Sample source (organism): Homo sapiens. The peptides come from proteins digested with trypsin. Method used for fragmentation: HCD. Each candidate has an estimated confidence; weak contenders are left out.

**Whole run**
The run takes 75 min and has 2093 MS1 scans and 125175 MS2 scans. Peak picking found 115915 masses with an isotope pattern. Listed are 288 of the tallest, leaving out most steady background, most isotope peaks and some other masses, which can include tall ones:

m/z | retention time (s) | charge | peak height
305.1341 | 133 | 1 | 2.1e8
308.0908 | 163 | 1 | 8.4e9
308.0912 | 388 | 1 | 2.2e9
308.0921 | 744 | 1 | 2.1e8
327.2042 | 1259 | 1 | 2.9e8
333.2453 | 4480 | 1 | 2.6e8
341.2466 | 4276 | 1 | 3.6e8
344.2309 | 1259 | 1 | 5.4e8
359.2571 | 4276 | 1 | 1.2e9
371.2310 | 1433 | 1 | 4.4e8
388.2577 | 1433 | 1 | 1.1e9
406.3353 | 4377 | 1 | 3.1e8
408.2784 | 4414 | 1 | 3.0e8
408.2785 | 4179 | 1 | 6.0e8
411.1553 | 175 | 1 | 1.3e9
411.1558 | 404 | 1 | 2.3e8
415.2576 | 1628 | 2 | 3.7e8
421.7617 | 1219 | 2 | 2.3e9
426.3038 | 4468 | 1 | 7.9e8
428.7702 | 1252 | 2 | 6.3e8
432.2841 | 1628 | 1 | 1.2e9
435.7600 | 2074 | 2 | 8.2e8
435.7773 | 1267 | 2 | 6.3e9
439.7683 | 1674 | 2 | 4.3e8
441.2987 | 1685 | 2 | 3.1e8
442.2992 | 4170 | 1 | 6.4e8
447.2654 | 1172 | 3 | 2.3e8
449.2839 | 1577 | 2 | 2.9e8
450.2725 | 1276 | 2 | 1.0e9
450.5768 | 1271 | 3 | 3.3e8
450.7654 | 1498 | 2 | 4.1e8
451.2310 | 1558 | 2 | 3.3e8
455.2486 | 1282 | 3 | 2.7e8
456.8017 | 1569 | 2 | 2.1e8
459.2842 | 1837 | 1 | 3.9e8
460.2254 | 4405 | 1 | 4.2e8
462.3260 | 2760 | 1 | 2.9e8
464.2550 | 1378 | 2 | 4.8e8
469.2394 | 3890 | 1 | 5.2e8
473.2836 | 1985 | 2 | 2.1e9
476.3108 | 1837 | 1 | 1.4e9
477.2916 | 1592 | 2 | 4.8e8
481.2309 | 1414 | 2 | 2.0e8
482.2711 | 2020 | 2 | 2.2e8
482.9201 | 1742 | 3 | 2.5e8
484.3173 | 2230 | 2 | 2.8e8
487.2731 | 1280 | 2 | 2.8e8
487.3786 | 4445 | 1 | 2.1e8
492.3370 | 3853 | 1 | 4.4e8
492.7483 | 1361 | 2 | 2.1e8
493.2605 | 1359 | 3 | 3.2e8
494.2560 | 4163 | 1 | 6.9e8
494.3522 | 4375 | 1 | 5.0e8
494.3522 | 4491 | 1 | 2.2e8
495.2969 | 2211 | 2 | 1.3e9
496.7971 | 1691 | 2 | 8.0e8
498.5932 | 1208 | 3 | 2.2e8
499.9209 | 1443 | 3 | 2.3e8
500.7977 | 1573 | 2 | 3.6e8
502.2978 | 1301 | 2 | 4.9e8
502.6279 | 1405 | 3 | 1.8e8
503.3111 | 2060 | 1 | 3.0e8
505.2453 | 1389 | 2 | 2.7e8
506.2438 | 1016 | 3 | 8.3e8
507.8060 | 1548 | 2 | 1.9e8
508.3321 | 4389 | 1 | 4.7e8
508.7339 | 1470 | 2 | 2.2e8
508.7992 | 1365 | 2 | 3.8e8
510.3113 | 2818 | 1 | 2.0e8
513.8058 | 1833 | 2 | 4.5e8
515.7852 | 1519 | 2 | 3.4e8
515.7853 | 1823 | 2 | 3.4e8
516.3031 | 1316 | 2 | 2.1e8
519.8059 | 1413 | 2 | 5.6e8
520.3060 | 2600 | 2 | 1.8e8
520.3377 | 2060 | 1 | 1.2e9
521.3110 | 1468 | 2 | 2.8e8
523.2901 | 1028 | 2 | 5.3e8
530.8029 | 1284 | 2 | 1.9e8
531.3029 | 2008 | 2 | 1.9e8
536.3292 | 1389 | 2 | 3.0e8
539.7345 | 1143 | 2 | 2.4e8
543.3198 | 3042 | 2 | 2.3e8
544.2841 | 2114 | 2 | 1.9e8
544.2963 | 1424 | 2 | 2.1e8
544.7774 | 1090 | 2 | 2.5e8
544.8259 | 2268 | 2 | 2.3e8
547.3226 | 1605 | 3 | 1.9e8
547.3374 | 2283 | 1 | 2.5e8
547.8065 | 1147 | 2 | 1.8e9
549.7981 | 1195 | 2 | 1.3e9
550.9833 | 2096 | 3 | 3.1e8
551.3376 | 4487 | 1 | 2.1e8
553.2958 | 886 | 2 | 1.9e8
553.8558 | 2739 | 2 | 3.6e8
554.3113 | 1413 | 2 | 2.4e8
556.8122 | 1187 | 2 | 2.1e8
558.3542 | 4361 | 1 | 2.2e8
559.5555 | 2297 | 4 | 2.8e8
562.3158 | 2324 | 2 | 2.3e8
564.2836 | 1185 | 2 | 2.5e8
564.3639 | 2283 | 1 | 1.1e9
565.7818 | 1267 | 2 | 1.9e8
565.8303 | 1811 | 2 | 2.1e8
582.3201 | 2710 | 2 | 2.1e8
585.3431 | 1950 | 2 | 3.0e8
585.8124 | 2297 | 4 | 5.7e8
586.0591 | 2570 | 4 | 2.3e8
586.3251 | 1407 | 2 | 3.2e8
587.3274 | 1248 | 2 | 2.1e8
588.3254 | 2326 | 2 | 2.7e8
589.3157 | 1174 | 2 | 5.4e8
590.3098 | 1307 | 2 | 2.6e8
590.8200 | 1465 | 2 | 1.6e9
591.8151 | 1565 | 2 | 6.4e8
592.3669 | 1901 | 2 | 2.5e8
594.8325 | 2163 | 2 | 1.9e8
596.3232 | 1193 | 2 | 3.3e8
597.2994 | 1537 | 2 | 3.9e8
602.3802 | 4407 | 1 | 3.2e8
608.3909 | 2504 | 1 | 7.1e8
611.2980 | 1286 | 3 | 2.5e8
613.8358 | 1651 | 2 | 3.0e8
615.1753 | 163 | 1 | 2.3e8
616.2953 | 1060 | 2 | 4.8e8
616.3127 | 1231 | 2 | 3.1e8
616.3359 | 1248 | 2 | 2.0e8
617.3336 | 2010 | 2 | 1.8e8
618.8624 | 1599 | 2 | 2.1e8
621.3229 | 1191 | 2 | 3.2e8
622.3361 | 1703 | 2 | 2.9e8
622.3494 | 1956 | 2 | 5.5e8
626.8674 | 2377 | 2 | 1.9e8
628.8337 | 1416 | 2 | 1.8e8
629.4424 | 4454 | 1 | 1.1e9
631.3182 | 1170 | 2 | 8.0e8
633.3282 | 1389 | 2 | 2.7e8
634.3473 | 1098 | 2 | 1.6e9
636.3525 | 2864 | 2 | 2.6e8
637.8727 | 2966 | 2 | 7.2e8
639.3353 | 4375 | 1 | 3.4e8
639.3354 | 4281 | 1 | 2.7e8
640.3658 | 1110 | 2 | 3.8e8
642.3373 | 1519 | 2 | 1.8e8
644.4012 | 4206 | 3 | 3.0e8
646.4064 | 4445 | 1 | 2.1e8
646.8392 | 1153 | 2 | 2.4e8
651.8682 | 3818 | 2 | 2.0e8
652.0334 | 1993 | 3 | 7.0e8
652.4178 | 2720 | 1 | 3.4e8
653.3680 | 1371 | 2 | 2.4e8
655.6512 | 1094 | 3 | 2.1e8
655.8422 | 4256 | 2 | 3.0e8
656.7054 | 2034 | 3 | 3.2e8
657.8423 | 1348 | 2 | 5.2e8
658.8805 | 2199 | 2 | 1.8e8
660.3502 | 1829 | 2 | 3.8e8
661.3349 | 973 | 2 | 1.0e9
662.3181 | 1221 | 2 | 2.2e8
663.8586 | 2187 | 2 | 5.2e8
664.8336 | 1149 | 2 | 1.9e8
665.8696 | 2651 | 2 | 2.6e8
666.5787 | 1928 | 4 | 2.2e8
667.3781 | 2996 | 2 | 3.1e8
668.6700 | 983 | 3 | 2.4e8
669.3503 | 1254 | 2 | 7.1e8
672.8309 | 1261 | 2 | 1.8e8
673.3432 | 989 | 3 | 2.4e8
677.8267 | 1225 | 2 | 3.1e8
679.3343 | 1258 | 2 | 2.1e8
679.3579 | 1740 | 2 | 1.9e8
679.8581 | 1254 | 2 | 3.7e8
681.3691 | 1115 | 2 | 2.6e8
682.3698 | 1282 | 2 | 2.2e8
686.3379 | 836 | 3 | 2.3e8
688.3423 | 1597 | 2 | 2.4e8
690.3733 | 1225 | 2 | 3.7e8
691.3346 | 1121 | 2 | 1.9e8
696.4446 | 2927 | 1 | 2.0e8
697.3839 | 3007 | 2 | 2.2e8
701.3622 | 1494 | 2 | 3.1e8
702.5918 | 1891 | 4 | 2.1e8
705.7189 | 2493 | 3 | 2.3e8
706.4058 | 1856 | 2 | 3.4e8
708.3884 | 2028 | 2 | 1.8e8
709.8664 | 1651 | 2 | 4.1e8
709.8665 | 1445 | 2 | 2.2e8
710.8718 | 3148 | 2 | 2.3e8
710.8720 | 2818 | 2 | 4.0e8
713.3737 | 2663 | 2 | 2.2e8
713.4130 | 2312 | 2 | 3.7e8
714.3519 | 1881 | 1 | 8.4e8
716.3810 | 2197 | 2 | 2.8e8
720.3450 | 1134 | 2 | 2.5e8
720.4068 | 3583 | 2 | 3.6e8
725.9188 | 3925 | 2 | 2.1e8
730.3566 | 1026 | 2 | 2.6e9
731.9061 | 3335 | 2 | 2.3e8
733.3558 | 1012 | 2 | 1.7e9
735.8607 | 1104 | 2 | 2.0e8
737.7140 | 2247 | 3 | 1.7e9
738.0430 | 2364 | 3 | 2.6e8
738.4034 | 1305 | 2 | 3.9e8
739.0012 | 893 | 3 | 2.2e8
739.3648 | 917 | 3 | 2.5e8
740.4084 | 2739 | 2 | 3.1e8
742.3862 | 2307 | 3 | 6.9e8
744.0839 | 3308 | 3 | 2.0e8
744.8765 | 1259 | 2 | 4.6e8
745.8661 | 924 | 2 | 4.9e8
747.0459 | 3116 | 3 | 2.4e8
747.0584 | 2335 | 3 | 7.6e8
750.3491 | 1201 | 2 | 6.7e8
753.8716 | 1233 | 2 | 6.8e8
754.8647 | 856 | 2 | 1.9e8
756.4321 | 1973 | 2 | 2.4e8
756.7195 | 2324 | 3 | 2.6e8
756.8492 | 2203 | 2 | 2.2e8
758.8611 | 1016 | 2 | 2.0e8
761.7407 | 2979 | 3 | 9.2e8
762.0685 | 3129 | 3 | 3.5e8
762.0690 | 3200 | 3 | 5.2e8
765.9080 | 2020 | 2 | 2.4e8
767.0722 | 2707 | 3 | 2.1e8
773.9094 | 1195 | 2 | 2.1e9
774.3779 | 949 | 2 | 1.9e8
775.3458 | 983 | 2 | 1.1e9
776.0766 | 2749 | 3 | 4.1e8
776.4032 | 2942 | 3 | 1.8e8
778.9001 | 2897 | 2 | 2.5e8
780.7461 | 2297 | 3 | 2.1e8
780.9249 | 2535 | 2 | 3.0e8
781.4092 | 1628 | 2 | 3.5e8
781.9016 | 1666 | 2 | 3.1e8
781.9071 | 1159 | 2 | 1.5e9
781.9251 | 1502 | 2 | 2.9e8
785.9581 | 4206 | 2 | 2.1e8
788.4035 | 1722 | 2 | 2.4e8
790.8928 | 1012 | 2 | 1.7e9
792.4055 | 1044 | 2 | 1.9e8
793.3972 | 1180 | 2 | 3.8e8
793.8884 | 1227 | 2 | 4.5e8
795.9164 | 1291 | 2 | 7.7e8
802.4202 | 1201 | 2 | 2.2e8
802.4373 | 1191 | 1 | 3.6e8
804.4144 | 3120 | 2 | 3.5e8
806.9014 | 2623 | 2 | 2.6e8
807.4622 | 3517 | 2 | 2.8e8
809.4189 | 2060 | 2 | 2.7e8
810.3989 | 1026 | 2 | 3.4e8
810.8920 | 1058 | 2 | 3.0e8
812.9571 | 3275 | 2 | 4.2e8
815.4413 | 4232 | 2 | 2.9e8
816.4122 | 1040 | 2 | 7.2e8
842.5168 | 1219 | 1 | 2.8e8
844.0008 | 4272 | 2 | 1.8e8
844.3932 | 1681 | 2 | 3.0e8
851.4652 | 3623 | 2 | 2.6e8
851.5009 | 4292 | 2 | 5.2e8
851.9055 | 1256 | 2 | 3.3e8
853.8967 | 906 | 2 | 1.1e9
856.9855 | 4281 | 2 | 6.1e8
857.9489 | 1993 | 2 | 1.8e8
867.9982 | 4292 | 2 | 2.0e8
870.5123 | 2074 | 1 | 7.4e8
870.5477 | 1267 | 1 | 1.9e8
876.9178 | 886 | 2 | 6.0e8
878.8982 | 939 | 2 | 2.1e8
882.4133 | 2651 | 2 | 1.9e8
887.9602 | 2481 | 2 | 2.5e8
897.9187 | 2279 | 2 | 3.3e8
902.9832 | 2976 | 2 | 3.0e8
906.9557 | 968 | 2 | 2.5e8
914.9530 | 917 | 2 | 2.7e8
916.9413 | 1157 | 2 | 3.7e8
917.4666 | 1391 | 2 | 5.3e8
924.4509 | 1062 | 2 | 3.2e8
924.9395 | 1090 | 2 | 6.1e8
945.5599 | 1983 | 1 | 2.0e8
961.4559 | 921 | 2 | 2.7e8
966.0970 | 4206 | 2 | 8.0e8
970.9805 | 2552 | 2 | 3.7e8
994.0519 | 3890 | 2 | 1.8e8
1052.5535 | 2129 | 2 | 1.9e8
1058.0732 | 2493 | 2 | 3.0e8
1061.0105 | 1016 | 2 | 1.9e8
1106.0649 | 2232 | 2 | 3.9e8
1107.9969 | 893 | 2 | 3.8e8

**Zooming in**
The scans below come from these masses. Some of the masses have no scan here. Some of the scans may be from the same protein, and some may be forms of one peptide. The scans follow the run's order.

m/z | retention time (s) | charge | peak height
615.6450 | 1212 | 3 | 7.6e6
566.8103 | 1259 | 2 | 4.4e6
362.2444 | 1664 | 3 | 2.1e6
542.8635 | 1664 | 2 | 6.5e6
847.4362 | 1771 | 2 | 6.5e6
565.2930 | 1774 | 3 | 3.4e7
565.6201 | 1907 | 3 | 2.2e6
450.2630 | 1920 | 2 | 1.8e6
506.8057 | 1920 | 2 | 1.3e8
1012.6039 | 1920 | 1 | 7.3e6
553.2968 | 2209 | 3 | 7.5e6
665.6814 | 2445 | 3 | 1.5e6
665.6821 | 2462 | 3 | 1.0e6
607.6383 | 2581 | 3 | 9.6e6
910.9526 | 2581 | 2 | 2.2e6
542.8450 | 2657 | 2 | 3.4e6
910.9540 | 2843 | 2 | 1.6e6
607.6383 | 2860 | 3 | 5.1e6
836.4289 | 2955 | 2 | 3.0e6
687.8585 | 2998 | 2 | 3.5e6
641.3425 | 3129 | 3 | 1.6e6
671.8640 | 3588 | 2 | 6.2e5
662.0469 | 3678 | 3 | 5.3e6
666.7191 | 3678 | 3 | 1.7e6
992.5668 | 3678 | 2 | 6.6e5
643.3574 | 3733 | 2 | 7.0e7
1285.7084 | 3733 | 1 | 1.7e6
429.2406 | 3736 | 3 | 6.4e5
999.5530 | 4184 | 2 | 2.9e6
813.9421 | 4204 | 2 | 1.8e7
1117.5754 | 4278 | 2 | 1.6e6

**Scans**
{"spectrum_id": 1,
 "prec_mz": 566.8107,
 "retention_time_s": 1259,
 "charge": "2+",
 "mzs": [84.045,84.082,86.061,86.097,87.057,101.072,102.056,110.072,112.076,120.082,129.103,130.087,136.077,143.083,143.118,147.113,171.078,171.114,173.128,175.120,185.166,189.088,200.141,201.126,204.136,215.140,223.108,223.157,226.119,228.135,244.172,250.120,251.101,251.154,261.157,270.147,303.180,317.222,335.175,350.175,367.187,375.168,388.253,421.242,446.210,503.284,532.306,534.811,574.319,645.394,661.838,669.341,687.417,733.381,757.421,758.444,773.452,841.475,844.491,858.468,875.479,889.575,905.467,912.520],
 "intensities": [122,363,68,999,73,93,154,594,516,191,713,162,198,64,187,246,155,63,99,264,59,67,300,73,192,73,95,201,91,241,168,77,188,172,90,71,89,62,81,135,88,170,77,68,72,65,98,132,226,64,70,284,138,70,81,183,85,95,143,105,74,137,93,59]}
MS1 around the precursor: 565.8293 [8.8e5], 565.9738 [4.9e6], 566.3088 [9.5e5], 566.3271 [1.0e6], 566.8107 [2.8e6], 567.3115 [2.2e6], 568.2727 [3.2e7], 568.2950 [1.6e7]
Fragment annotation: Imm-K-NH3 = 84.08, Imm-L/I = 86.10, a1 = 129.10, y1-NH3 = 130.09, y1 = 147.11, a2 = 200.14, y2 = 204.14, b2 = 228.14, y3 = 317.22, b3 = 375.17, y4 = 388.25, b4 = 446.21, y5 = 503.28, precursor-CH4SO(2+) = 534.81, y6 = 574.32, y7 = 687.42, y8 = 758.44, y9 = 905.47, y10-CH4SO = 912.52
First choice: K(fo)AM(ox)AIADALGK (prob. 0.85)
Source protein: UDP-glucuronosyltransferase 1A9 (UGT1A9, O60656) (or a close relative)

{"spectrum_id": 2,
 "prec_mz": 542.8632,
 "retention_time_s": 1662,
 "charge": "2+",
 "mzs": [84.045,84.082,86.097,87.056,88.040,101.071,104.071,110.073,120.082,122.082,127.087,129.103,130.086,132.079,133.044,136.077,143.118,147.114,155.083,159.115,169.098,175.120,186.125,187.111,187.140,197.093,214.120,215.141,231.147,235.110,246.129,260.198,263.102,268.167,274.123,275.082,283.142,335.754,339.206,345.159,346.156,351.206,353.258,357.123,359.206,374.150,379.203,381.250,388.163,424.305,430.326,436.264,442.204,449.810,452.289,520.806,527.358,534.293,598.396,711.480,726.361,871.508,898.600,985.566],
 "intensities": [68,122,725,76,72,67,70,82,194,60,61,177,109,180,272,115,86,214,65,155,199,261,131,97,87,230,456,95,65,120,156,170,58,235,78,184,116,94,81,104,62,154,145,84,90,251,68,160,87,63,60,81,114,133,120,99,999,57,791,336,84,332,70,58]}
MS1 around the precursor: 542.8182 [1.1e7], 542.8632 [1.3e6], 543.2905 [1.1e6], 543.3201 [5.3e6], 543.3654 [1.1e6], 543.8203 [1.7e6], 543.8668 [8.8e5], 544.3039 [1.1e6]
Fragment annotation: none made
First choice: no confident match

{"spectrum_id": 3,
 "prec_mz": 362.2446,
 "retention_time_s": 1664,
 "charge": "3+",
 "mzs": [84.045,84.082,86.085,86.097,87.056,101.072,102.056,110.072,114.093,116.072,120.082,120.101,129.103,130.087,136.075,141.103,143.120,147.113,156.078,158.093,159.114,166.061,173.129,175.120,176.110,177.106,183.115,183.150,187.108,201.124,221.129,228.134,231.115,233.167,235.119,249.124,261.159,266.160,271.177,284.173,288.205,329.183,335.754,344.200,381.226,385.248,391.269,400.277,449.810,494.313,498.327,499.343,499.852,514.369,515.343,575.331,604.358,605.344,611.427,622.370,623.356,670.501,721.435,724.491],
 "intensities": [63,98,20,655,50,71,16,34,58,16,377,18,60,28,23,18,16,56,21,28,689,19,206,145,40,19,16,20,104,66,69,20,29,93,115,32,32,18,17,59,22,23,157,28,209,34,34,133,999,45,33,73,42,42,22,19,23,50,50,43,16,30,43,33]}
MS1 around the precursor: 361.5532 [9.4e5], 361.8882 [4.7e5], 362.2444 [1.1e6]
Fragment annotation: Imm-E-H2O = 84.05, Imm-L/I = 86.10, Imm-E = 102.06, y1-NH3 = 158.09, a2 = 159.11, y1 = 175.12, b2 = 187.11, y2-NH3 = 271.18, y2 = 288.21, y5(2+) = 335.75, internal VEK(me2) = 385.25, y6-H2O(2+) = 391.27, y6(2+) = 400.28, y7(2+) = 449.81, y8(2+) = 499.34, y4 = 514.37, y5 = 670.50
First choice: SVVEK(me2)LILR (prob. 0.90)
Source protein: UDP-glucuronosyltransferase 1A9 (UGT1A9, O60656) (or a close relative)

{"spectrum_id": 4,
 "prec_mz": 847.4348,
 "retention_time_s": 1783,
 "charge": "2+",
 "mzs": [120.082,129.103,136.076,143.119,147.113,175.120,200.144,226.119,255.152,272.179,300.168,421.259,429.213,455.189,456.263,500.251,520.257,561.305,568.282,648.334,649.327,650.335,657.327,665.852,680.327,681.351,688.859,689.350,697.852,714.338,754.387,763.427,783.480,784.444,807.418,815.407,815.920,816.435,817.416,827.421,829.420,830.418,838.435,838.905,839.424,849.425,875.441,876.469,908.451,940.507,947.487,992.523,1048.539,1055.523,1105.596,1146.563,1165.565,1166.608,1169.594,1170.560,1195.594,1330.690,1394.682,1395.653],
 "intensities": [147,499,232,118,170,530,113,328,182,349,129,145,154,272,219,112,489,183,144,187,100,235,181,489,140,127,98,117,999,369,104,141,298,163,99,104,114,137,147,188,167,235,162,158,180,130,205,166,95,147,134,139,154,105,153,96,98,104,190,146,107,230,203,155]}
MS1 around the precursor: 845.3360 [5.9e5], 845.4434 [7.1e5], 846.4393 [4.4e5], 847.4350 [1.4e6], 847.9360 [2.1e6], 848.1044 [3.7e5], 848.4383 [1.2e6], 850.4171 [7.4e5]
Fragment annotation: y1 = 175.12, a2 = 272.18, b2 = 300.17, internal LLGH = 421.26, internal PQND = 455.19, y4 = 520.26, y11(2+) = 649.33, y6-CH4SO = 650.34, y5 = 657.33, y12-CH4SO(2+) = 665.85, y12(2+) = 697.85, y6 = 714.34, y13(2+) = 754.39, y7-CH4SO = 763.43, y7 = 827.42, precursor-H2O(2+) = 838.44, precursor-NH3(2+) = 838.91, b7-H2O = 849.43, y8 = 940.51, y9 = 1055.52, y10 = 1169.59, y12-CH4SO = 1330.69, y12 = 1394.68
First choice: WLPQNDLLGHPM(ox)TR (prob. 0.99)
Source protein: UDP-glucuronosyltransferase 1A9 (UGT1A9, O60656) (or a close relative)

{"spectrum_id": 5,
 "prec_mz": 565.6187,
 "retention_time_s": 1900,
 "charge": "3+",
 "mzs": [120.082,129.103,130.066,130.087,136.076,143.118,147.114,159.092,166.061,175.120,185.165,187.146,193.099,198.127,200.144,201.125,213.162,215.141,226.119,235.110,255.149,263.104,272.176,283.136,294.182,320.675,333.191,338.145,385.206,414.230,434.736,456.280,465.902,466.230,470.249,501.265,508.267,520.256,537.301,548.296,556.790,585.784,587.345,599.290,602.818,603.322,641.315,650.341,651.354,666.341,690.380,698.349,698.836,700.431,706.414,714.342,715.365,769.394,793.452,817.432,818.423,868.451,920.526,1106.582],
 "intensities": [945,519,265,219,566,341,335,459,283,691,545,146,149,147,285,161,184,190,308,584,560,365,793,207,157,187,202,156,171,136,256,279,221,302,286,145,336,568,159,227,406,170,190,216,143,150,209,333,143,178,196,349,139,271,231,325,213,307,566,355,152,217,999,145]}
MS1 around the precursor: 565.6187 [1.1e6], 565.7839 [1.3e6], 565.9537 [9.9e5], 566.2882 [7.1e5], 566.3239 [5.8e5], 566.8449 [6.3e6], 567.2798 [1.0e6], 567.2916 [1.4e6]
Fragment annotation: Imm-W = 159.09, y1 = 175.12, a2 = 272.18, y4 = 520.26, y10(2+) = 585.78, y6-CH4SO = 650.34, y12-CH4SO(2+) = 666.34, y12(2+) = 698.35, y6 = 714.34
First choice: WLPQN(deam)DLLGHPM(ox)TR (prob. 0.30); alternatively WLPQN(deam)DLLGHP(ox)MTR (prob. 0.10)
Same sequence; the site is what is uncertain.
Source protein: UDP-glucuronosyltransferase 1A9 (UGT1A9, O60656) (or a close relative), if the peptide is right

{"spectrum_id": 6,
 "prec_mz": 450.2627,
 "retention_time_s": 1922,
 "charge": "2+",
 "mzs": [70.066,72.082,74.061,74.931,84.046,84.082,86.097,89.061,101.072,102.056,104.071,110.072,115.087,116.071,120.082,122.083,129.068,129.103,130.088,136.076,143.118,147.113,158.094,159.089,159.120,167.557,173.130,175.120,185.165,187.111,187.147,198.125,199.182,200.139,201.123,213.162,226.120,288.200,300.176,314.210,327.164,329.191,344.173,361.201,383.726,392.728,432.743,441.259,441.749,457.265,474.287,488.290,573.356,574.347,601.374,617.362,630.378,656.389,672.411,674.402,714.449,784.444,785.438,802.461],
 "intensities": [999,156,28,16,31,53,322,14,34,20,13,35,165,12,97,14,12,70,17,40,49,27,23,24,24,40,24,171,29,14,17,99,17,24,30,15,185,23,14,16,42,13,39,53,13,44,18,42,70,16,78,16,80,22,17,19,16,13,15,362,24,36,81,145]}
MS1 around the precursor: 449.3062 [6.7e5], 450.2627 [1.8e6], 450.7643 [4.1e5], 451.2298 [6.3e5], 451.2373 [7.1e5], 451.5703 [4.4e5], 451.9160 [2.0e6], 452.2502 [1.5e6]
Fragment annotation: Imm-P = 70.07, Imm-V = 72.08, Imm-T = 74.06, Imm-Q-NH3 = 84.05, Imm-L/I = 86.10, Imm-Q = 101.07, y1-NH3 = 158.09, internal TV-CO = 173.13, y1 = 175.12, internal VL-CO = 185.17, a2 = 198.13, internal TV = 201.12, internal VL = 213.16, b2 = 226.12, internal TVL = 314.21, b3 = 327.16, y5-NH3(2+) = 329.19, y2-NH3 = 344.17, y2 = 361.20, y6-H2O(2+) = 392.73, precursor-H2O(2+) = 441.26, precursor-NH3(2+) = 441.75, y3 = 474.29, y4 = 573.36, y5-H2O = 656.39, y5 = 674.40, y6-H2O = 784.44, y6-NH3 = 785.44, y6 = 802.46
First choice: PQTVLWR (prob. 0.99)
Source protein: UDP-glucuronosyltransferase 1A9 (UGT1A9, O60656) (or a close relative)

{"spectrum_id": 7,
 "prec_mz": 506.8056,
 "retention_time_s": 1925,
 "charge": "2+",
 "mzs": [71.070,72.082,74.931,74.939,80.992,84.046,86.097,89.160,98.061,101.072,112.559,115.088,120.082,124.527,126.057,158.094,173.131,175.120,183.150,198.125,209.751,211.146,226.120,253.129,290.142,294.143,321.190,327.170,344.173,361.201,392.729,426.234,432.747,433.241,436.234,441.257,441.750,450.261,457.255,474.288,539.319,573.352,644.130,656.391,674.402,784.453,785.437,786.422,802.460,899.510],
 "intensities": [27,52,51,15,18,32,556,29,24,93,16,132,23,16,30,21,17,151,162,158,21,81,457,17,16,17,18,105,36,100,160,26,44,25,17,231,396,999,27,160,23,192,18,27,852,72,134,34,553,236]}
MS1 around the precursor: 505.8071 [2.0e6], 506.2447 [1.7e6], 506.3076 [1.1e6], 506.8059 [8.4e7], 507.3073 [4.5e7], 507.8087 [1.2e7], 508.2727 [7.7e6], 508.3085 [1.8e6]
Relative to scan 6, the neutral mass is about 113.09 Da heavier. The two peak together, so the shorter may have broken off the longer in the ion source. Shared peaks include that scan's y1, y2, y3, y4, y5 and y6.
Fragment annotation: Imm-V = 72.08, Imm-Q-NH3 = 84.05, Imm-L/I = 86.10, Imm-Q = 101.07, y1-NH3 = 158.09, y1 = 175.12, a2 = 183.15, internal PQ-CO = 198.13, b2 = 211.15, internal PQ = 226.12, b3-H2O = 321.19, internal PQT = 327.17, y2-NH3 = 344.17, y2 = 361.20, y6-H2O(2+) = 392.73, internal PQTV = 426.23, y7-H2O(2+) = 441.26, y7-NH3(2+) = 441.75, y7(2+) = 450.26, y3-NH3 = 457.26, y3 = 474.29, b5 = 539.32, y4 = 573.35, y5-H2O = 656.39, y5 = 674.40, y6-H2O = 784.45, y6-NH3 = 785.44, y6 = 802.46, y7 = 899.51
First choice: IPQTVLWR (prob. 0.99)
Source protein: UDP-glucuronosyltransferase 1A9 (UGT1A9, O60656) (or a close relative)

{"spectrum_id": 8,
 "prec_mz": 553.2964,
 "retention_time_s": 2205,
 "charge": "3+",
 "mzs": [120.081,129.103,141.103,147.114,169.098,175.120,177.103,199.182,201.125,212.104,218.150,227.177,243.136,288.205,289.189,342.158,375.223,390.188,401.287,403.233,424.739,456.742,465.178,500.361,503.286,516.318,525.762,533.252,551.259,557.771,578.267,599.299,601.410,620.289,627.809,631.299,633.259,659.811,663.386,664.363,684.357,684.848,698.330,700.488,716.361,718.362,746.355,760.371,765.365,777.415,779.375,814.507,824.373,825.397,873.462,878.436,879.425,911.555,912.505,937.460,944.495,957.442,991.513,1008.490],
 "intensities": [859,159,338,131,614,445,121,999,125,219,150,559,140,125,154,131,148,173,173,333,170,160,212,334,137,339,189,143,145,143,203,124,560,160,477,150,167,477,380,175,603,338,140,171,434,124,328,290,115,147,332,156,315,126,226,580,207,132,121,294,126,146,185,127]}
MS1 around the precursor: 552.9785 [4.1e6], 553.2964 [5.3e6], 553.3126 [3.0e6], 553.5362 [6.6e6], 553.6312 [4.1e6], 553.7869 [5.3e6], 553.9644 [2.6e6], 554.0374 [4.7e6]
Fragment annotation: Imm-F = 120.08, y1 = 175.12, a2 = 199.18, b2 = 227.18, y7-CH4SO(2+) = 424.74, y7(2+) = 456.74, y9(2+) = 557.77, y10-CH4SO(2+) = 599.30, y11-CH4SO(2+) = 627.81, y10(2+) = 631.30, y11(2+) = 659.81, y12-CH4SO(2+) = 684.36, y12(2+) = 716.36
First choice: LLLGFSDAM(ox)TFK(me)ER (prob. 0.15); alternatively ILLGFSDAM(ox)TFK(me)ER (prob. 0.15); alternatively LLLGFSDAM(ox)TFKE(me)R (prob. 0.05)
Source protein: UDP-glucuronosyltransferase 1A9 (UGT1A9, O60656) (or a close relative), if the peptide is right

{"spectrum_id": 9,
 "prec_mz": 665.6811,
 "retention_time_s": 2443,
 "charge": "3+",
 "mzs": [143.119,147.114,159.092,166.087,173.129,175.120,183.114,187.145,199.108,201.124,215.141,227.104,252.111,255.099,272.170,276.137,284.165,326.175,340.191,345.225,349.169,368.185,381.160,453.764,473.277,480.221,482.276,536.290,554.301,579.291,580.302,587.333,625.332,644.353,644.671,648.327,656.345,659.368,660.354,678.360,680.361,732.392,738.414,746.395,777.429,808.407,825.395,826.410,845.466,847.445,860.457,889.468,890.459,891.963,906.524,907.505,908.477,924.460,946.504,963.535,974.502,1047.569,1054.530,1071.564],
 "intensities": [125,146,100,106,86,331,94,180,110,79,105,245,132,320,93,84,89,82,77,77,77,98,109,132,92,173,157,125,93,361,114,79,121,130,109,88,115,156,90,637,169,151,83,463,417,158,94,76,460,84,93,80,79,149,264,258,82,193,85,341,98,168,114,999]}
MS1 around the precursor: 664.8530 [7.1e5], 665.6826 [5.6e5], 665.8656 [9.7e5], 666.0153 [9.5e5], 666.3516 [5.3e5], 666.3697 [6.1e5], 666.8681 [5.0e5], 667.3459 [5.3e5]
Fragment annotation: Imm-W = 159.09, y1 = 175.12, internal PE-CO = 199.11, internal PE = 227.10, b2 = 252.11, internal PEV = 326.18, y3 = 345.23, y4 = 473.28, b4 = 480.22, y9(2+) = 536.29, b5 = 579.29, y5 = 659.37, b6-H2O = 660.35, b6 = 678.36, y6 = 746.40, b7 = 777.43, y7 = 845.47, b8 = 924.46, y8 = 974.50, y9-NH3 = 1054.53, y9 = 1071.56
First choice: (cam)-GHEVVVVM(ox)PEVSWQLGR (prob. 0.45); alternatively GH(cam)EVVVVM(ox)PEVSWQLGR (prob. 0.30)
Same sequence; the site is what is uncertain.
Source protein: UDP-glucuronosyltransferase 1A9 (UGT1A9, O60656) (or a close relative), if the peptide is right

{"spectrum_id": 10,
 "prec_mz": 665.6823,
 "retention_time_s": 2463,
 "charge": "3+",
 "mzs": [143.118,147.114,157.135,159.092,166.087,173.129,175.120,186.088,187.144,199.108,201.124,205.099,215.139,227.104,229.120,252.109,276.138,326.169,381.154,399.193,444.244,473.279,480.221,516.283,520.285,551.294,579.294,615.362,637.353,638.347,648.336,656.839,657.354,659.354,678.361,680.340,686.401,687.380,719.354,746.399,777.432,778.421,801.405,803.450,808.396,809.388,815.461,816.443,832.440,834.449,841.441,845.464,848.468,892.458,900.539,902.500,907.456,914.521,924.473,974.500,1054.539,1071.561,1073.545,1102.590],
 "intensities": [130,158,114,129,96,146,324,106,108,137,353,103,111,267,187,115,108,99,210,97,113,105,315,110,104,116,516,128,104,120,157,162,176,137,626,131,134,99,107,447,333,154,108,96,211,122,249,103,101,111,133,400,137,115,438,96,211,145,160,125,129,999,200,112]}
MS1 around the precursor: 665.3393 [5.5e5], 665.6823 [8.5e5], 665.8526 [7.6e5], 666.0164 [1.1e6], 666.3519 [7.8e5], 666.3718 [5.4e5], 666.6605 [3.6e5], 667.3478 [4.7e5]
Fragment annotation: Imm-W = 159.09, y1 = 175.12, internal PE-CO = 199.11, internal EV-CO = 201.12, internal PE = 227.10, internal EV = 229.12, b2 = 252.11, internal PEV = 326.17, b3 = 381.15, y4 = 473.28, b4 = 480.22, a5 = 551.29, b5 = 579.29, y5 = 659.35, b6 = 678.36, y6 = 746.40, b7 = 777.43, y7 = 845.46, b8 = 924.47, y8 = 974.50, y9-NH3 = 1054.54, y9 = 1071.56
First choice: (cam)-GHEVVVVM(ox)PEVSWQLGR (prob. 0.50); alternatively GH(cam)EVVVVM(ox)PEVSWQLGR (prob. 0.20)
Same sequence; the site is what is uncertain.
Source protein: UDP-glucuronosyltransferase 1A9 (UGT1A9, O60656) (or a close relative), if the peptide is right

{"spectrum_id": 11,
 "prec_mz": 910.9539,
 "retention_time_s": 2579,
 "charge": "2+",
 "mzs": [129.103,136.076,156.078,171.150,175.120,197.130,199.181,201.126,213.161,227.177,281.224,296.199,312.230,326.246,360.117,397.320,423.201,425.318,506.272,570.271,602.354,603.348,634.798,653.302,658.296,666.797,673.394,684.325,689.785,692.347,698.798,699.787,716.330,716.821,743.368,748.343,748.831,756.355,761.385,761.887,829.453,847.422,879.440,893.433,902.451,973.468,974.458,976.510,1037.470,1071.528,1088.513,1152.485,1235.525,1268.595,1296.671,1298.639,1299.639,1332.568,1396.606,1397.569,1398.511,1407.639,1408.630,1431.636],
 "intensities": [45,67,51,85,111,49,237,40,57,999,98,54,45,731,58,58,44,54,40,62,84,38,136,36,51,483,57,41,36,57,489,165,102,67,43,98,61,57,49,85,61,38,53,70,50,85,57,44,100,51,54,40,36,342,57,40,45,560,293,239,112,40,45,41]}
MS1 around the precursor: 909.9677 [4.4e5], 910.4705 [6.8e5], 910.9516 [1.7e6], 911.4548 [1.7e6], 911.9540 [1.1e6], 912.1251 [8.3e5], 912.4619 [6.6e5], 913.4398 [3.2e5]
Fragment annotation: y1 = 175.12, a2 = 199.18, b2 = 227.18, internal VVP = 296.20, internal LVV = 312.23, b3 = 326.25, a4 = 397.32, y3 = 423.20, b4 = 425.32, y4-CH4SO = 506.27, y4 = 570.27, y11-CH4SO(2+) = 666.80, y11-H2O(2+) = 689.79, y11(2+) = 698.80, y5 = 756.36, y8-CH4SO = 973.47, y8 = 1037.47
First choice: LLVVPM(ox)DGSHWFTM(ox)R (prob. 0.99)
Source protein: UDP-glucuronosyltransferase 1A9 (UGT1A9, O60656)

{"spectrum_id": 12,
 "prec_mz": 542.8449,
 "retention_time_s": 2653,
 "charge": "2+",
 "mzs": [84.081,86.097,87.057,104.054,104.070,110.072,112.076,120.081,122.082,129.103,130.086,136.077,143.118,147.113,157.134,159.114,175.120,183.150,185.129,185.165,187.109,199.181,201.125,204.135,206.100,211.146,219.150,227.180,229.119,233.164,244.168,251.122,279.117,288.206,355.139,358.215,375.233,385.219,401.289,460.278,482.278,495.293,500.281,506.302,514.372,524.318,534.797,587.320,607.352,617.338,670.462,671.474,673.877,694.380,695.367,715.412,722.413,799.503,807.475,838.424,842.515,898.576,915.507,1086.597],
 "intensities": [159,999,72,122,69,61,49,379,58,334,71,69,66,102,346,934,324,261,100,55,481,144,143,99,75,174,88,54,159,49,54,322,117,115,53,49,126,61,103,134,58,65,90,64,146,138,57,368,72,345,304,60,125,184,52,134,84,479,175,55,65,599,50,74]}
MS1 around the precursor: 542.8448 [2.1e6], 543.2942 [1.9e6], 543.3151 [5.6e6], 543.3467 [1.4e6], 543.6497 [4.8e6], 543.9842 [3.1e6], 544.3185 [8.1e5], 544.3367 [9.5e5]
The same neutral mass as scan 3, at another charge, but 16 min later. A modification may sit on another residue here, which would move the fragments between the two sites. Recurring here: scan 3's b2, y1, y2 and y4.
Fragment annotation: Imm-L/I = 86.10, a2 = 159.11, y1 = 175.12, b2 = 187.11, internal VE-CO = 201.13, internal VE = 229.12, y2 = 288.21, y3 = 401.29, y4 = 514.37, y5 = 670.46, y6 = 799.50, y7 = 898.58
First choice: SVVEK(fo)LILR (prob. 0.90)
Source protein: UDP-glucuronosyltransferase 1A9 (UGT1A9, O60656) (or a close relative)

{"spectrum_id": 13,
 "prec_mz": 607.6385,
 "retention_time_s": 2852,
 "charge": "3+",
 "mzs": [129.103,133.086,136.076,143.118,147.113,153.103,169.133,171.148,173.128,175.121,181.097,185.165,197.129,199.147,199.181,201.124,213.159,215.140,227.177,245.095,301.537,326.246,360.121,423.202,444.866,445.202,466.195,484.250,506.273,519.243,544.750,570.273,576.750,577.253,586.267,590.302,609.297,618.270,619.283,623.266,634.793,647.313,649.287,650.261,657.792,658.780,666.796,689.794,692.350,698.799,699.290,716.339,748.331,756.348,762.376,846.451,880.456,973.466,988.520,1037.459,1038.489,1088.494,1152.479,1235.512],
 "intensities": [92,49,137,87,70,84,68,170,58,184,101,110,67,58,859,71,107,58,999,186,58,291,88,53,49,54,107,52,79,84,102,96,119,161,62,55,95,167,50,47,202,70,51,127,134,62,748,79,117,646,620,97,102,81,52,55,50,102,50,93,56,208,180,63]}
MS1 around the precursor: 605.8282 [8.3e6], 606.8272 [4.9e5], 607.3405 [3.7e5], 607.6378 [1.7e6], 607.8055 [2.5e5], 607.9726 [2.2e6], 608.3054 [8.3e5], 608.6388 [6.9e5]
Same neutral mass as scan 11, in a different charge state, but 5 min later. Shared peaks include scan 11's b2, b3, y1, y3, y4, y5, y8 and y11(2+).
Fragment annotation: internal VP-CO = 169.13, y1 = 175.12, internal LV-CO = 185.17, internal VP = 197.13, internal VV = 199.15, a2 = 199.18, internal LV = 213.16, b2 = 227.18, internal PM(ox) = 245.10, b3 = 326.25, y3 = 423.20, y4-CH4SO = 506.27, y8(2+) = 519.24, y9-CH4SO(2+) = 544.75, y4 = 570.27, y9(2+) = 576.75, y9(2+) isotope = 577.25, y10-CH4SO(2+) = 618.27, y10(2+) = 650.26, y11-CH4SO(2+) = 666.80, y11-H2O(2+) = 689.79, y5-CH4SO = 692.35, y11(2+) = 698.80, y12(2+) = 748.33, y5 = 756.35, y8-CH4SO = 973.47, y8 = 1037.46, y9-CH4SO = 1088.49, y9 = 1152.48
First choice: LLVVPM(ox)DGSHWFTM(ox)R (prob. 0.99)
Source protein: UDP-glucuronosyltransferase 1A9 (UGT1A9, O60656)

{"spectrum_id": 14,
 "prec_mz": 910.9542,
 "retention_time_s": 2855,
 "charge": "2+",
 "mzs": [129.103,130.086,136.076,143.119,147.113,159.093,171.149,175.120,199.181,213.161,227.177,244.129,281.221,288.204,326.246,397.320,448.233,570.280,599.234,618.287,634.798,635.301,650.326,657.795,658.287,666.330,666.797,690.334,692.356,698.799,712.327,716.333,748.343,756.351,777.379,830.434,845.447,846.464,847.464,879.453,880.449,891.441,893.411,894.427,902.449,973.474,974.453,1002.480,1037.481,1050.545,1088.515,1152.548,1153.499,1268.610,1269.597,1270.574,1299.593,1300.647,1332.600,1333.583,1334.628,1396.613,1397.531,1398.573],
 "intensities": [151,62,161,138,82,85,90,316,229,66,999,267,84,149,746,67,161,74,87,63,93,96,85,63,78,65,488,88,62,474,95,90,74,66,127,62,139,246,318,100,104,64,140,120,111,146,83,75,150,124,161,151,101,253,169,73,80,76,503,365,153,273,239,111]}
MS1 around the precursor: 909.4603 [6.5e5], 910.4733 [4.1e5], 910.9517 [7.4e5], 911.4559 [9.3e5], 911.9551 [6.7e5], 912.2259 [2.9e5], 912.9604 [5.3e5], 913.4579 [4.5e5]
The same neutral mass as scan 13, at another charge and at about the same time. Shared peaks include scan 13's b2, b3, y1, y4, y5, y8, y11(2+) and y12(2+).
Fragment annotation: Imm-W = 159.09, y1 = 175.12, a2 = 199.18, b2 = 227.18, b3 = 326.25, y4 = 570.28, y11-CH4SO(2+) = 666.80, y5-CH4SO = 692.36, y11(2+) = 698.80, y12-CH4SO(2+) = 716.33, y12(2+) = 748.34, y5 = 756.35, y6 = 893.41, precursor-NH3(2+) = 902.45, y8-CH4SO = 973.47, y8 = 1037.48
First choice: LLVVPM(ox)DGSHWFTM(ox)R (prob. 0.99)
Source protein: UDP-glucuronosyltransferase 1A9 (UGT1A9, O60656)

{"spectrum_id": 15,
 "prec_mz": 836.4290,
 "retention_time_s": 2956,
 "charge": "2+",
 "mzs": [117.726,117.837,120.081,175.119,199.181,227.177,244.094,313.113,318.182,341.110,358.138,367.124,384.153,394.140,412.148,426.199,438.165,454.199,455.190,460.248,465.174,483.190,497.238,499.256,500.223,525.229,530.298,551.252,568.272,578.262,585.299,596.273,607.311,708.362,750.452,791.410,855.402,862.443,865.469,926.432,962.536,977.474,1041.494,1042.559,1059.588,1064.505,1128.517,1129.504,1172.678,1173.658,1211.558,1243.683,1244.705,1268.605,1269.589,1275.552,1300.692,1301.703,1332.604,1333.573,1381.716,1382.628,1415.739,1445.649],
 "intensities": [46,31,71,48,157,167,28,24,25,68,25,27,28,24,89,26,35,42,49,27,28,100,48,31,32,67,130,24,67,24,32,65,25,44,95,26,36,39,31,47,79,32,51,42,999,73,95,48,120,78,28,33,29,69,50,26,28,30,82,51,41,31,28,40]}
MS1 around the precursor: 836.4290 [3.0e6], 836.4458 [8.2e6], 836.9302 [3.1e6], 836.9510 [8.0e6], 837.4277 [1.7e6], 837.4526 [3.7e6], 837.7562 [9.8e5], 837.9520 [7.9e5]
Fragment annotation: Imm-F = 120.08, y1 = 175.12, a2 = 199.18, b2 = 227.18, internal LGF = 318.18, y3 = 460.25, y4 = 607.31, y5 = 708.36, y6 = 855.40, y7 = 926.43, y9 = 1128.52, y10-CH4SO = 1211.56, y10 = 1275.55, y11 = 1332.60, y12 = 1445.65
First choice: LLLGFSDAM(ox)TFK(fo)ER (prob. 0.45); alternatively ILLGFSDAM(ox)TFK(fo)ER (prob. 0.45)
The sequence fits with Ile and with Leu.
Source protein: UDP-glucuronosyltransferase 1A9 (UGT1A9, O60656) (or a close relative)

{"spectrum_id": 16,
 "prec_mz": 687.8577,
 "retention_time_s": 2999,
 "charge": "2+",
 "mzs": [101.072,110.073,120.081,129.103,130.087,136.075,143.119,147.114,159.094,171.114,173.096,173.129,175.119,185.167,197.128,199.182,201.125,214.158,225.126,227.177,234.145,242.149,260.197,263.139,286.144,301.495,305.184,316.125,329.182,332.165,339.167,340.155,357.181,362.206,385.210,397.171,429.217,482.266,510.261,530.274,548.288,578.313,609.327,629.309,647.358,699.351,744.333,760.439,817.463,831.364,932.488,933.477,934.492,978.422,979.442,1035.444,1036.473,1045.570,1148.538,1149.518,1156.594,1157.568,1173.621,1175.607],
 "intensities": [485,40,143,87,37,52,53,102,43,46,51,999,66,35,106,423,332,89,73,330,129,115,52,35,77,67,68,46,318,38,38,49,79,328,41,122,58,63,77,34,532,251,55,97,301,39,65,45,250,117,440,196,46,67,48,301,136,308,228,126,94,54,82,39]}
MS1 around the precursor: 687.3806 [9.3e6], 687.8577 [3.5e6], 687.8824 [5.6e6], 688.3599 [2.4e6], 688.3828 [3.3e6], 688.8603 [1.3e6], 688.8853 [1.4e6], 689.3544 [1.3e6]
Fragment annotation: Imm-F = 120.08, y1-H2O = 129.10, y1-NH3 = 130.09, y1 = 147.11, a2 = 199.18, b2 = 227.18, y5 = 629.31, y6 = 744.33, b8 = 817.46, y7 = 831.36, y8 = 978.42, y9 = 1035.44, y10 = 1148.54
First choice: LLLGFSDAM(diox)TFK (prob. 0.45); alternatively ILLGFSDAM(diox)TFK (prob. 0.45)
The sequence fits with Ile and with Leu.
Source protein: UDP-glucuronosyltransferase 1A9 (UGT1A9, O60656) (or a close relative)

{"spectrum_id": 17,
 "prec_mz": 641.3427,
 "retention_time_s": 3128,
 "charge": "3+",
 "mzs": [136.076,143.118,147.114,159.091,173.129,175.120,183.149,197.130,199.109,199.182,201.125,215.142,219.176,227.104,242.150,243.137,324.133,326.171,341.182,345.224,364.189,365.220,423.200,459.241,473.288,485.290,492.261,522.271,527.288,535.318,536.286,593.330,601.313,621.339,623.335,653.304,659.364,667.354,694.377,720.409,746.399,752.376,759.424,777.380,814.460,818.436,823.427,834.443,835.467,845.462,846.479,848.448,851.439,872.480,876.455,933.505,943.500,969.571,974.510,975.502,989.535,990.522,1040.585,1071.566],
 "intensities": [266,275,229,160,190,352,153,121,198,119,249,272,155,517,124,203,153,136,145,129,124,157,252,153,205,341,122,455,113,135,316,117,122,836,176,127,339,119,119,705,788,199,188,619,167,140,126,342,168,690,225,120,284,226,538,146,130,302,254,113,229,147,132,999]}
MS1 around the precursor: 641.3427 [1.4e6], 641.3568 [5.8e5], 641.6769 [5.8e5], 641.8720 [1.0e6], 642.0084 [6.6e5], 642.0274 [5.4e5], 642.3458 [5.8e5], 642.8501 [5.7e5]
Fragment annotation: Imm-W = 159.09, y1 = 175.12, internal PE-CO = 199.11, internal PE = 227.10, internal QL = 242.15, b3 = 324.13, internal PEV = 326.17, y3 = 345.22, b4 = 423.20, y4 = 473.29, b5 = 522.27, y9-H2O(2+) = 527.29, y9(2+) = 536.29, b6 = 621.34, y5 = 659.36, b7 = 720.41, y6 = 746.40, y7 = 845.46, b8 = 851.44, y8 = 974.51, y9 = 1071.57
First choice: GHEVVVVMPEVSWQLGR (prob. 0.99)
Source protein: UDP-glucuronosyltransferase 1A9 (UGT1A9, O60656) (or a close relative)

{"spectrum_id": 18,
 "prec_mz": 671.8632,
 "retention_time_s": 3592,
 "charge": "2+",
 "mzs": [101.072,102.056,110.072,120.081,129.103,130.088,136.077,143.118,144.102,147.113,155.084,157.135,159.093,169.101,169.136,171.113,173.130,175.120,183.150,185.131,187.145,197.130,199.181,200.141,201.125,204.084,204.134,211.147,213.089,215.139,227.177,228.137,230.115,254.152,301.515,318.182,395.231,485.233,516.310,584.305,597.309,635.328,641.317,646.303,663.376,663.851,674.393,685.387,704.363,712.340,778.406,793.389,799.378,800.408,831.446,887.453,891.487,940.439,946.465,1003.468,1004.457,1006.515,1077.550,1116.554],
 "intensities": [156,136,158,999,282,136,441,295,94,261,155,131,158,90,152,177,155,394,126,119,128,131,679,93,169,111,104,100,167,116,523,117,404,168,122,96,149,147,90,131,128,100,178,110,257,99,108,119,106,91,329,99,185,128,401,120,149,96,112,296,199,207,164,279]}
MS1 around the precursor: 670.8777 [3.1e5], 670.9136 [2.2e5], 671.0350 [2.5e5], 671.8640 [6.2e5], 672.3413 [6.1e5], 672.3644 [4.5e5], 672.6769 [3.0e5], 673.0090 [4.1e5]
Fragment annotation: Imm-F = 120.08, y1-H2O = 129.10, y1-NH3 = 130.09, y1 = 147.11, a2 = 199.18, b2 = 227.18, internal LGF = 318.18, y3 = 395.23, y5 = 597.31, y6 = 712.34, y7 = 799.38, y9 = 1003.47, y10 = 1116.55
First choice: ILLGFSDAMTFK (prob. 0.65); alternatively LLLGFSDAMTFK (prob. 0.35)
The sequence fits with Ile and with Leu.
Source protein: UDP-glucuronosyltransferase 1A9 (UGT1A9, O60656) (or a close relative)

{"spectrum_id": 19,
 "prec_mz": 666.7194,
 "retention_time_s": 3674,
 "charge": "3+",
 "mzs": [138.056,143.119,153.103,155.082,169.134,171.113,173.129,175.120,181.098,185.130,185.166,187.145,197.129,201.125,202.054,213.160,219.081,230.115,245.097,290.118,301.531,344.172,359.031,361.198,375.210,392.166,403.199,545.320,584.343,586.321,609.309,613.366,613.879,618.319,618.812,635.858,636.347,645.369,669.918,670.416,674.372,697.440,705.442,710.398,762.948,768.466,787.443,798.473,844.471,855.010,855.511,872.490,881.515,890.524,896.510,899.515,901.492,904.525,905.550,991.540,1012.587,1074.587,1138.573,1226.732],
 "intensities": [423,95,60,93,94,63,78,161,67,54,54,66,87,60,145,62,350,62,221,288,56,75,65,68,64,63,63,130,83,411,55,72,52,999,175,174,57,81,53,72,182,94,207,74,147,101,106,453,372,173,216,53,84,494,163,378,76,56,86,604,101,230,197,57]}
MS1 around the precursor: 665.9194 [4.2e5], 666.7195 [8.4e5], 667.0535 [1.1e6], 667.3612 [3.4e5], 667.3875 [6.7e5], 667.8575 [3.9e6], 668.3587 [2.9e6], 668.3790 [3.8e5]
Relative to scan 7, this peptide measures about 985.54 Da heavier. Recurring here: scan 7's y1, y2 and y7.
Fragment annotation: b2-CH4SO = 155.08, y1 = 175.12, b2 = 219.08, b3 = 290.12, y2-NH3 = 344.17, y2 = 361.20, b4 = 403.20, y10(2+) = 613.37, y11(2+) = 669.92, y11(2+) isotope = 670.42, y12(2+) = 705.44, y13(2+) = 762.95, y14(2+) = 798.47, y15(2+) = 855.01, y15(2+) isotope = 855.51, y7-H2O = 881.52, y16(2+) = 890.52, y7 = 899.52, y8 = 1012.59
First choice: AM(ox)AIADALGK(me2)IPQTVLWR (prob. 0.85)
Source protein: UDP-glucuronosyltransferase 1A9 (UGT1A9, O60656) (or a close relative)

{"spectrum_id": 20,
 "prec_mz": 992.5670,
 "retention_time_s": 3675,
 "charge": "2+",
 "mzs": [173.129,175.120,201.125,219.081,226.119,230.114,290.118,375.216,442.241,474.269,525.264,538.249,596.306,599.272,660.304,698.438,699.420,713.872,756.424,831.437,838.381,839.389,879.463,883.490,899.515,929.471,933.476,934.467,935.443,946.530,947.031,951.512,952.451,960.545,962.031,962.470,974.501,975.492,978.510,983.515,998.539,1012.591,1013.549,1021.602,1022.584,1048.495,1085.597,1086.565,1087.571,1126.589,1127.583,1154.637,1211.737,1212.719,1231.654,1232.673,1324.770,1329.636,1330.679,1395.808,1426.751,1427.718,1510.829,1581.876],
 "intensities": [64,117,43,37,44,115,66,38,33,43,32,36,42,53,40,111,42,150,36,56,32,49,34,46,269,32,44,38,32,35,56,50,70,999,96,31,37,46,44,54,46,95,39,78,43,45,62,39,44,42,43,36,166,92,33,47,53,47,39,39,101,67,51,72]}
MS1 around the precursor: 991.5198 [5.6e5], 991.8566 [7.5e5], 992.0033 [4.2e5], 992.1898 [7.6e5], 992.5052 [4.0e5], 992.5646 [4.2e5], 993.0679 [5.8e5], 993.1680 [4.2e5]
Against scan 19, the neutral mass is about 14.02 Da lighter. Shared peaks include that scan's b2, b3, y1, y7 and y8. Shifted by that mass, divided by the ion's charge: scan 19's y12(2+) to 698.44.
Fragment annotation: y1 = 175.12, b2 = 219.08, b3-CH4SO = 226.12, b3 = 290.12, b7-CH4SO = 596.31, b7 = 660.30, y12(2+) = 698.44, y7 = 899.52, y8 = 1012.59, b11-CH4SO = 1021.60, b11 = 1085.60, y10 = 1211.74, b15 = 1510.83
First choice: AM(ox)AIADALGK(me)IPQTVLWR (prob. 0.85)
Source protein: UDP-glucuronosyltransferase 1A9 (UGT1A9, O60656) (or a close relative)

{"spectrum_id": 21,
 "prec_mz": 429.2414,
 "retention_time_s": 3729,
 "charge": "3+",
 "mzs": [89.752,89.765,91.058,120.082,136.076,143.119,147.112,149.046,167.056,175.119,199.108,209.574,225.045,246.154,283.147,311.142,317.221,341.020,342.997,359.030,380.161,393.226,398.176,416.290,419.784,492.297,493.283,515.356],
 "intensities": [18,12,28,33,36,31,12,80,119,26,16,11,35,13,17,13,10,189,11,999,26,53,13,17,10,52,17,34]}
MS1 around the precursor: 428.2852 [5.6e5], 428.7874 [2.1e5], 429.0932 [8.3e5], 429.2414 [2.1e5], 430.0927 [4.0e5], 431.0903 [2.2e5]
Fragment annotation: Imm-F = 120.08, Imm-Y = 136.08, y1 = 175.12, y2 = 246.15, a2 = 283.15, b2 = 311.14, b3-H2O = 380.16, y3 = 393.23, b3 = 398.18, y4 = 492.30
First choice: YFSLPSVVFAR (prob. 0.90)
Source protein: UDP-glucuronosyltransferase 1A9 (UGT1A9, O60656) (or a close relative)

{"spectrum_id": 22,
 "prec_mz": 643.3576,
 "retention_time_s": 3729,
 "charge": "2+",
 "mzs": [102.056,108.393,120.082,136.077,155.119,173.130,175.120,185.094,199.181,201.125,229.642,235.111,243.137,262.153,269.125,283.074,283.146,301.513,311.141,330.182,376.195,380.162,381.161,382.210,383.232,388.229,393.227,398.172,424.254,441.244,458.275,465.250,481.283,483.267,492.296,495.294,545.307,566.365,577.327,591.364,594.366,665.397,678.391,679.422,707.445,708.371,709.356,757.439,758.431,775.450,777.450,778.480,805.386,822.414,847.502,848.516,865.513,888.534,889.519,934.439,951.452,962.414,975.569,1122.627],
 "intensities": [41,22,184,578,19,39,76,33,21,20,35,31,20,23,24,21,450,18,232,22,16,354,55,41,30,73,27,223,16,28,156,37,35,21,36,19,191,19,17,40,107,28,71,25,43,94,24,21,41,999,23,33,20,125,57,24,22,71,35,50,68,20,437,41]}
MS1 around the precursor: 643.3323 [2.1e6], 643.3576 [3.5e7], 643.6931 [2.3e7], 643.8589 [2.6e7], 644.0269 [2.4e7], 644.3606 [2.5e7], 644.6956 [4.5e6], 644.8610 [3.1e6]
The same neutral mass as scan 21, in a different charge state and at about the same time. Recurring here: scan 21's b2, b3, y1, y3 and y4.
Fragment annotation: Imm-F = 120.08, Imm-Y = 136.08, internal SL-CO = 173.13, y1 = 175.12, internal PS = 185.09, internal SL = 201.13, internal FS = 235.11, a2 = 283.15, b2 = 311.14, b3-H2O = 380.16, internal PSVV = 383.23, y7(2+) = 388.23, y3 = 393.23, b3 = 398.17, y4 = 492.30, y5 = 591.36, y6 = 678.39, y7-H2O = 757.44, y7-NH3 = 758.43, y7 = 775.45, y8 = 888.53, y9 = 975.57, y10 = 1122.63
First choice: YFSLPSVVFAR (prob. 0.99)
Source protein: UDP-glucuronosyltransferase 1A9 (UGT1A9, O60656) (or a close relative)
Probably mixed in: LPNGLVIASLENYSPVSR (3+), giving y2 = 262.15, b4 = 382.21, y4 = 458.28, b5 = 495.29, y5 = 545.31, b6 = 594.37, b7 = 707.45, y6 = 708.37, y7 = 822.41, b9 = 865.51, y8 = 951.45

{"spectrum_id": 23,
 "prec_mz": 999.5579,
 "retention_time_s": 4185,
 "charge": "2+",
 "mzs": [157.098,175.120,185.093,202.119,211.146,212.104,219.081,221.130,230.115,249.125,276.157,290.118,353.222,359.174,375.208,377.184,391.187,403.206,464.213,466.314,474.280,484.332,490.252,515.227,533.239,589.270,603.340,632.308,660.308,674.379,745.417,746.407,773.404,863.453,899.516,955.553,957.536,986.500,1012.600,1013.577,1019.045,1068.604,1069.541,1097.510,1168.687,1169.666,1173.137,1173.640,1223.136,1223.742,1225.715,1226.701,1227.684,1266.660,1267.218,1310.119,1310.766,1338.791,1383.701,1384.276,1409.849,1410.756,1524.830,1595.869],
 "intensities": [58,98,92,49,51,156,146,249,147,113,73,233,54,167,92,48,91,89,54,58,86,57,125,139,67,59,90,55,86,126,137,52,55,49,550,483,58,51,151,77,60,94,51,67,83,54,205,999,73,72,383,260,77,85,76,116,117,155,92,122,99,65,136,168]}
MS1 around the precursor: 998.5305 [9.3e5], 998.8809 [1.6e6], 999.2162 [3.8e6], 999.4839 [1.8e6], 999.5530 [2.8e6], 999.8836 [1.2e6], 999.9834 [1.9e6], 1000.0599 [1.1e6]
Same neutral mass as scan 19, in a different charge state, but 9 min later. A modification may sit on another residue here, which would move the fragments between the two sites. Shared peaks include that scan's b2, b3, b4, y1, y7 and y8.
Fragment annotation: y1 = 175.12, b2 = 219.08, b3 = 290.12, a4 = 375.21, b4 = 403.21, y3 = 474.28, b6 = 589.27, a7 = 632.31, b7 = 660.31, b8 = 773.40, y7 = 899.52, b10 = 986.50, y8 = 1012.60, y9 = 1168.69, y10 = 1225.72, y11 = 1338.79, y12 = 1409.85, b15 = 1524.83, y14 = 1595.87
First choice: AM(ox)AIADALGK(fo)IPQTVLWR (prob. 0.90)
Source protein: UDP-glucuronosyltransferase 1A9 (UGT1A9, O60656) (or a close relative)

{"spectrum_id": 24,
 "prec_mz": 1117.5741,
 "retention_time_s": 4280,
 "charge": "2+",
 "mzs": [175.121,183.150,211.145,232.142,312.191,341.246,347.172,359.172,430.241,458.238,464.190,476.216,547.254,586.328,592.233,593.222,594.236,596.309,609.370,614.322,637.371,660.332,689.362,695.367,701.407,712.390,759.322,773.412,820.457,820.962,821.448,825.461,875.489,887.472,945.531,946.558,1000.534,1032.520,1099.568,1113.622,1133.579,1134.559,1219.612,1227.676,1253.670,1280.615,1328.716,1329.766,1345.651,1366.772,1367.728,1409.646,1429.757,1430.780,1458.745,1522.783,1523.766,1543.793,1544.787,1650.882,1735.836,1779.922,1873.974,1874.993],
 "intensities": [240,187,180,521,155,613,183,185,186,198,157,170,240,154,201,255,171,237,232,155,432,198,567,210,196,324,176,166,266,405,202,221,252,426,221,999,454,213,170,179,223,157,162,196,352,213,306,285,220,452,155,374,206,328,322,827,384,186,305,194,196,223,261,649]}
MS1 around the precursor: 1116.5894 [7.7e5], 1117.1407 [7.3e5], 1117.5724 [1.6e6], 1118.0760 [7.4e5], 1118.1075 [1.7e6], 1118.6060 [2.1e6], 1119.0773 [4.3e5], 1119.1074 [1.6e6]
Fragment annotation: b7-NH3 = 596.31, b8-NH3 = 695.37, y6 = 701.41, b8 = 712.39, y9 = 1032.52, y10 = 1133.58, y11 = 1280.62, y12-CH4SO = 1345.65, y12 = 1409.65, y15 = 1735.84
First choice: GAGVTLNVLEM(ox)TSEDLE(me)NALK (prob. 0.25); alternatively GAGVTLNVLEM(ox)TSEDLENALK(me) (prob. 0.05)
Same sequence; the site is what is uncertain.
Source protein: UDP-glucuronosyltransferase 1A9 (UGT1A9, O60656) (or a close relative), if the peptide is right

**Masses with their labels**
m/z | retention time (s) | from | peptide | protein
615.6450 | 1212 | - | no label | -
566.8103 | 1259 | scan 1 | K(fo)AM(ox)AIADALGK | UGT1A9 (or a close relative)
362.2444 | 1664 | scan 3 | SVVEK(me2)LILR | UGT1A9 (or a close relative)
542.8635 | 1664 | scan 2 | no label | -
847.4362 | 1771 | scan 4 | WLPQNDLLGHPM(ox)TR | UGT1A9 (or a close relative)
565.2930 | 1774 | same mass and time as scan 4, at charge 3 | WLPQNDLLGHPM(ox)TR | UGT1A9 (or a close relative)
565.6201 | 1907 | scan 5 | WLPQN(deam)DLLGHPM(ox)TR (only a guess) | UGT1A9 (or a close relative), if the peptide is right
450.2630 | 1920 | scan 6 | PQTVLWR | UGT1A9 (or a close relative)
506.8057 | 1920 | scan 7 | IPQTVLWR | UGT1A9 (or a close relative)
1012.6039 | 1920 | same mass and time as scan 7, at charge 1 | IPQTVLWR | UGT1A9 (or a close relative)
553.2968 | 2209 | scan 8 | LLLGFSDAM(ox)TFK(me)ER (only a guess) | UGT1A9 (or a close relative), if the peptide is right
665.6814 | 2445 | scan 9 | (cam)-GHEVVVVM(ox)PEVSWQLGR (only a guess) | UGT1A9 (or a close relative), if the peptide is right
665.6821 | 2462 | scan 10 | (cam)-GHEVVVVM(ox)PEVSWQLGR (uncertain) | UGT1A9 (or a close relative), if the peptide is right
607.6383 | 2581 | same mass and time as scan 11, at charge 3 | LLVVPM(ox)DGSHWFTM(ox)R | UGT1A9
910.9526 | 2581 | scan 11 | LLVVPM(ox)DGSHWFTM(ox)R | UGT1A9
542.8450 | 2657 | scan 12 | SVVEK(fo)LILR | UGT1A9 (or a close relative)
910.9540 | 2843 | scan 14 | LLVVPM(ox)DGSHWFTM(ox)R | UGT1A9
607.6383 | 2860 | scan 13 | LLVVPM(ox)DGSHWFTM(ox)R | UGT1A9
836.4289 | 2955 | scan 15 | LLLGFSDAM(ox)TFK(fo)ER (I or L uncertain) | UGT1A9 (or a close relative)
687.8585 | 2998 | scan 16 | LLLGFSDAM(diox)TFK (I or L uncertain) | UGT1A9 (or a close relative)
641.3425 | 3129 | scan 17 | GHEVVVVMPEVSWQLGR | UGT1A9 (or a close relative)
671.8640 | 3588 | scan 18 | ILLGFSDAMTFK (I or L uncertain) | UGT1A9 (or a close relative)
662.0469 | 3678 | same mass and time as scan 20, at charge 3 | AM(ox)AIADALGK(me)IPQTVLWR | UGT1A9 (or a close relative)
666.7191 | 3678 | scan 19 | AM(ox)AIADALGK(me2)IPQTVLWR | UGT1A9 (or a close relative)
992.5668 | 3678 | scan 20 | AM(ox)AIADALGK(me)IPQTVLWR | UGT1A9 (or a close relative)
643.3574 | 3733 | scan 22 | YFSLPSVVFAR | UGT1A9 (or a close relative)
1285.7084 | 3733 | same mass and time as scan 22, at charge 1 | YFSLPSVVFAR | UGT1A9 (or a close relative)
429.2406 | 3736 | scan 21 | YFSLPSVVFAR | UGT1A9 (or a close relative)
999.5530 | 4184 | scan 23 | AM(ox)AIADALGK(fo)IPQTVLWR | UGT1A9 (or a close relative)
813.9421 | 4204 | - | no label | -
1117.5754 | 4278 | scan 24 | GAGVTLNVLEM(ox)TSEDLE(me)NALK (only a guess) | UGT1A9 (or a close relative), if the peptide is right

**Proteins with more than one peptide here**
- Scans 1, 3, 4, 6, 7, 11, 12, 13, 14, 15, 16, 17, 18, 19, 20, 21, 22 and 23: 12 peptides of UDP-glucuronosyltransferase 1A9 (UGT1A9, O60656). These scans cover residues 28-68, 160-170, 193-206, 315-333 and 351-364 of its 530 residues. 11 of the peptides could also come from a close relative. Scans 5, 8, 9, 10 and 24 may belong here too.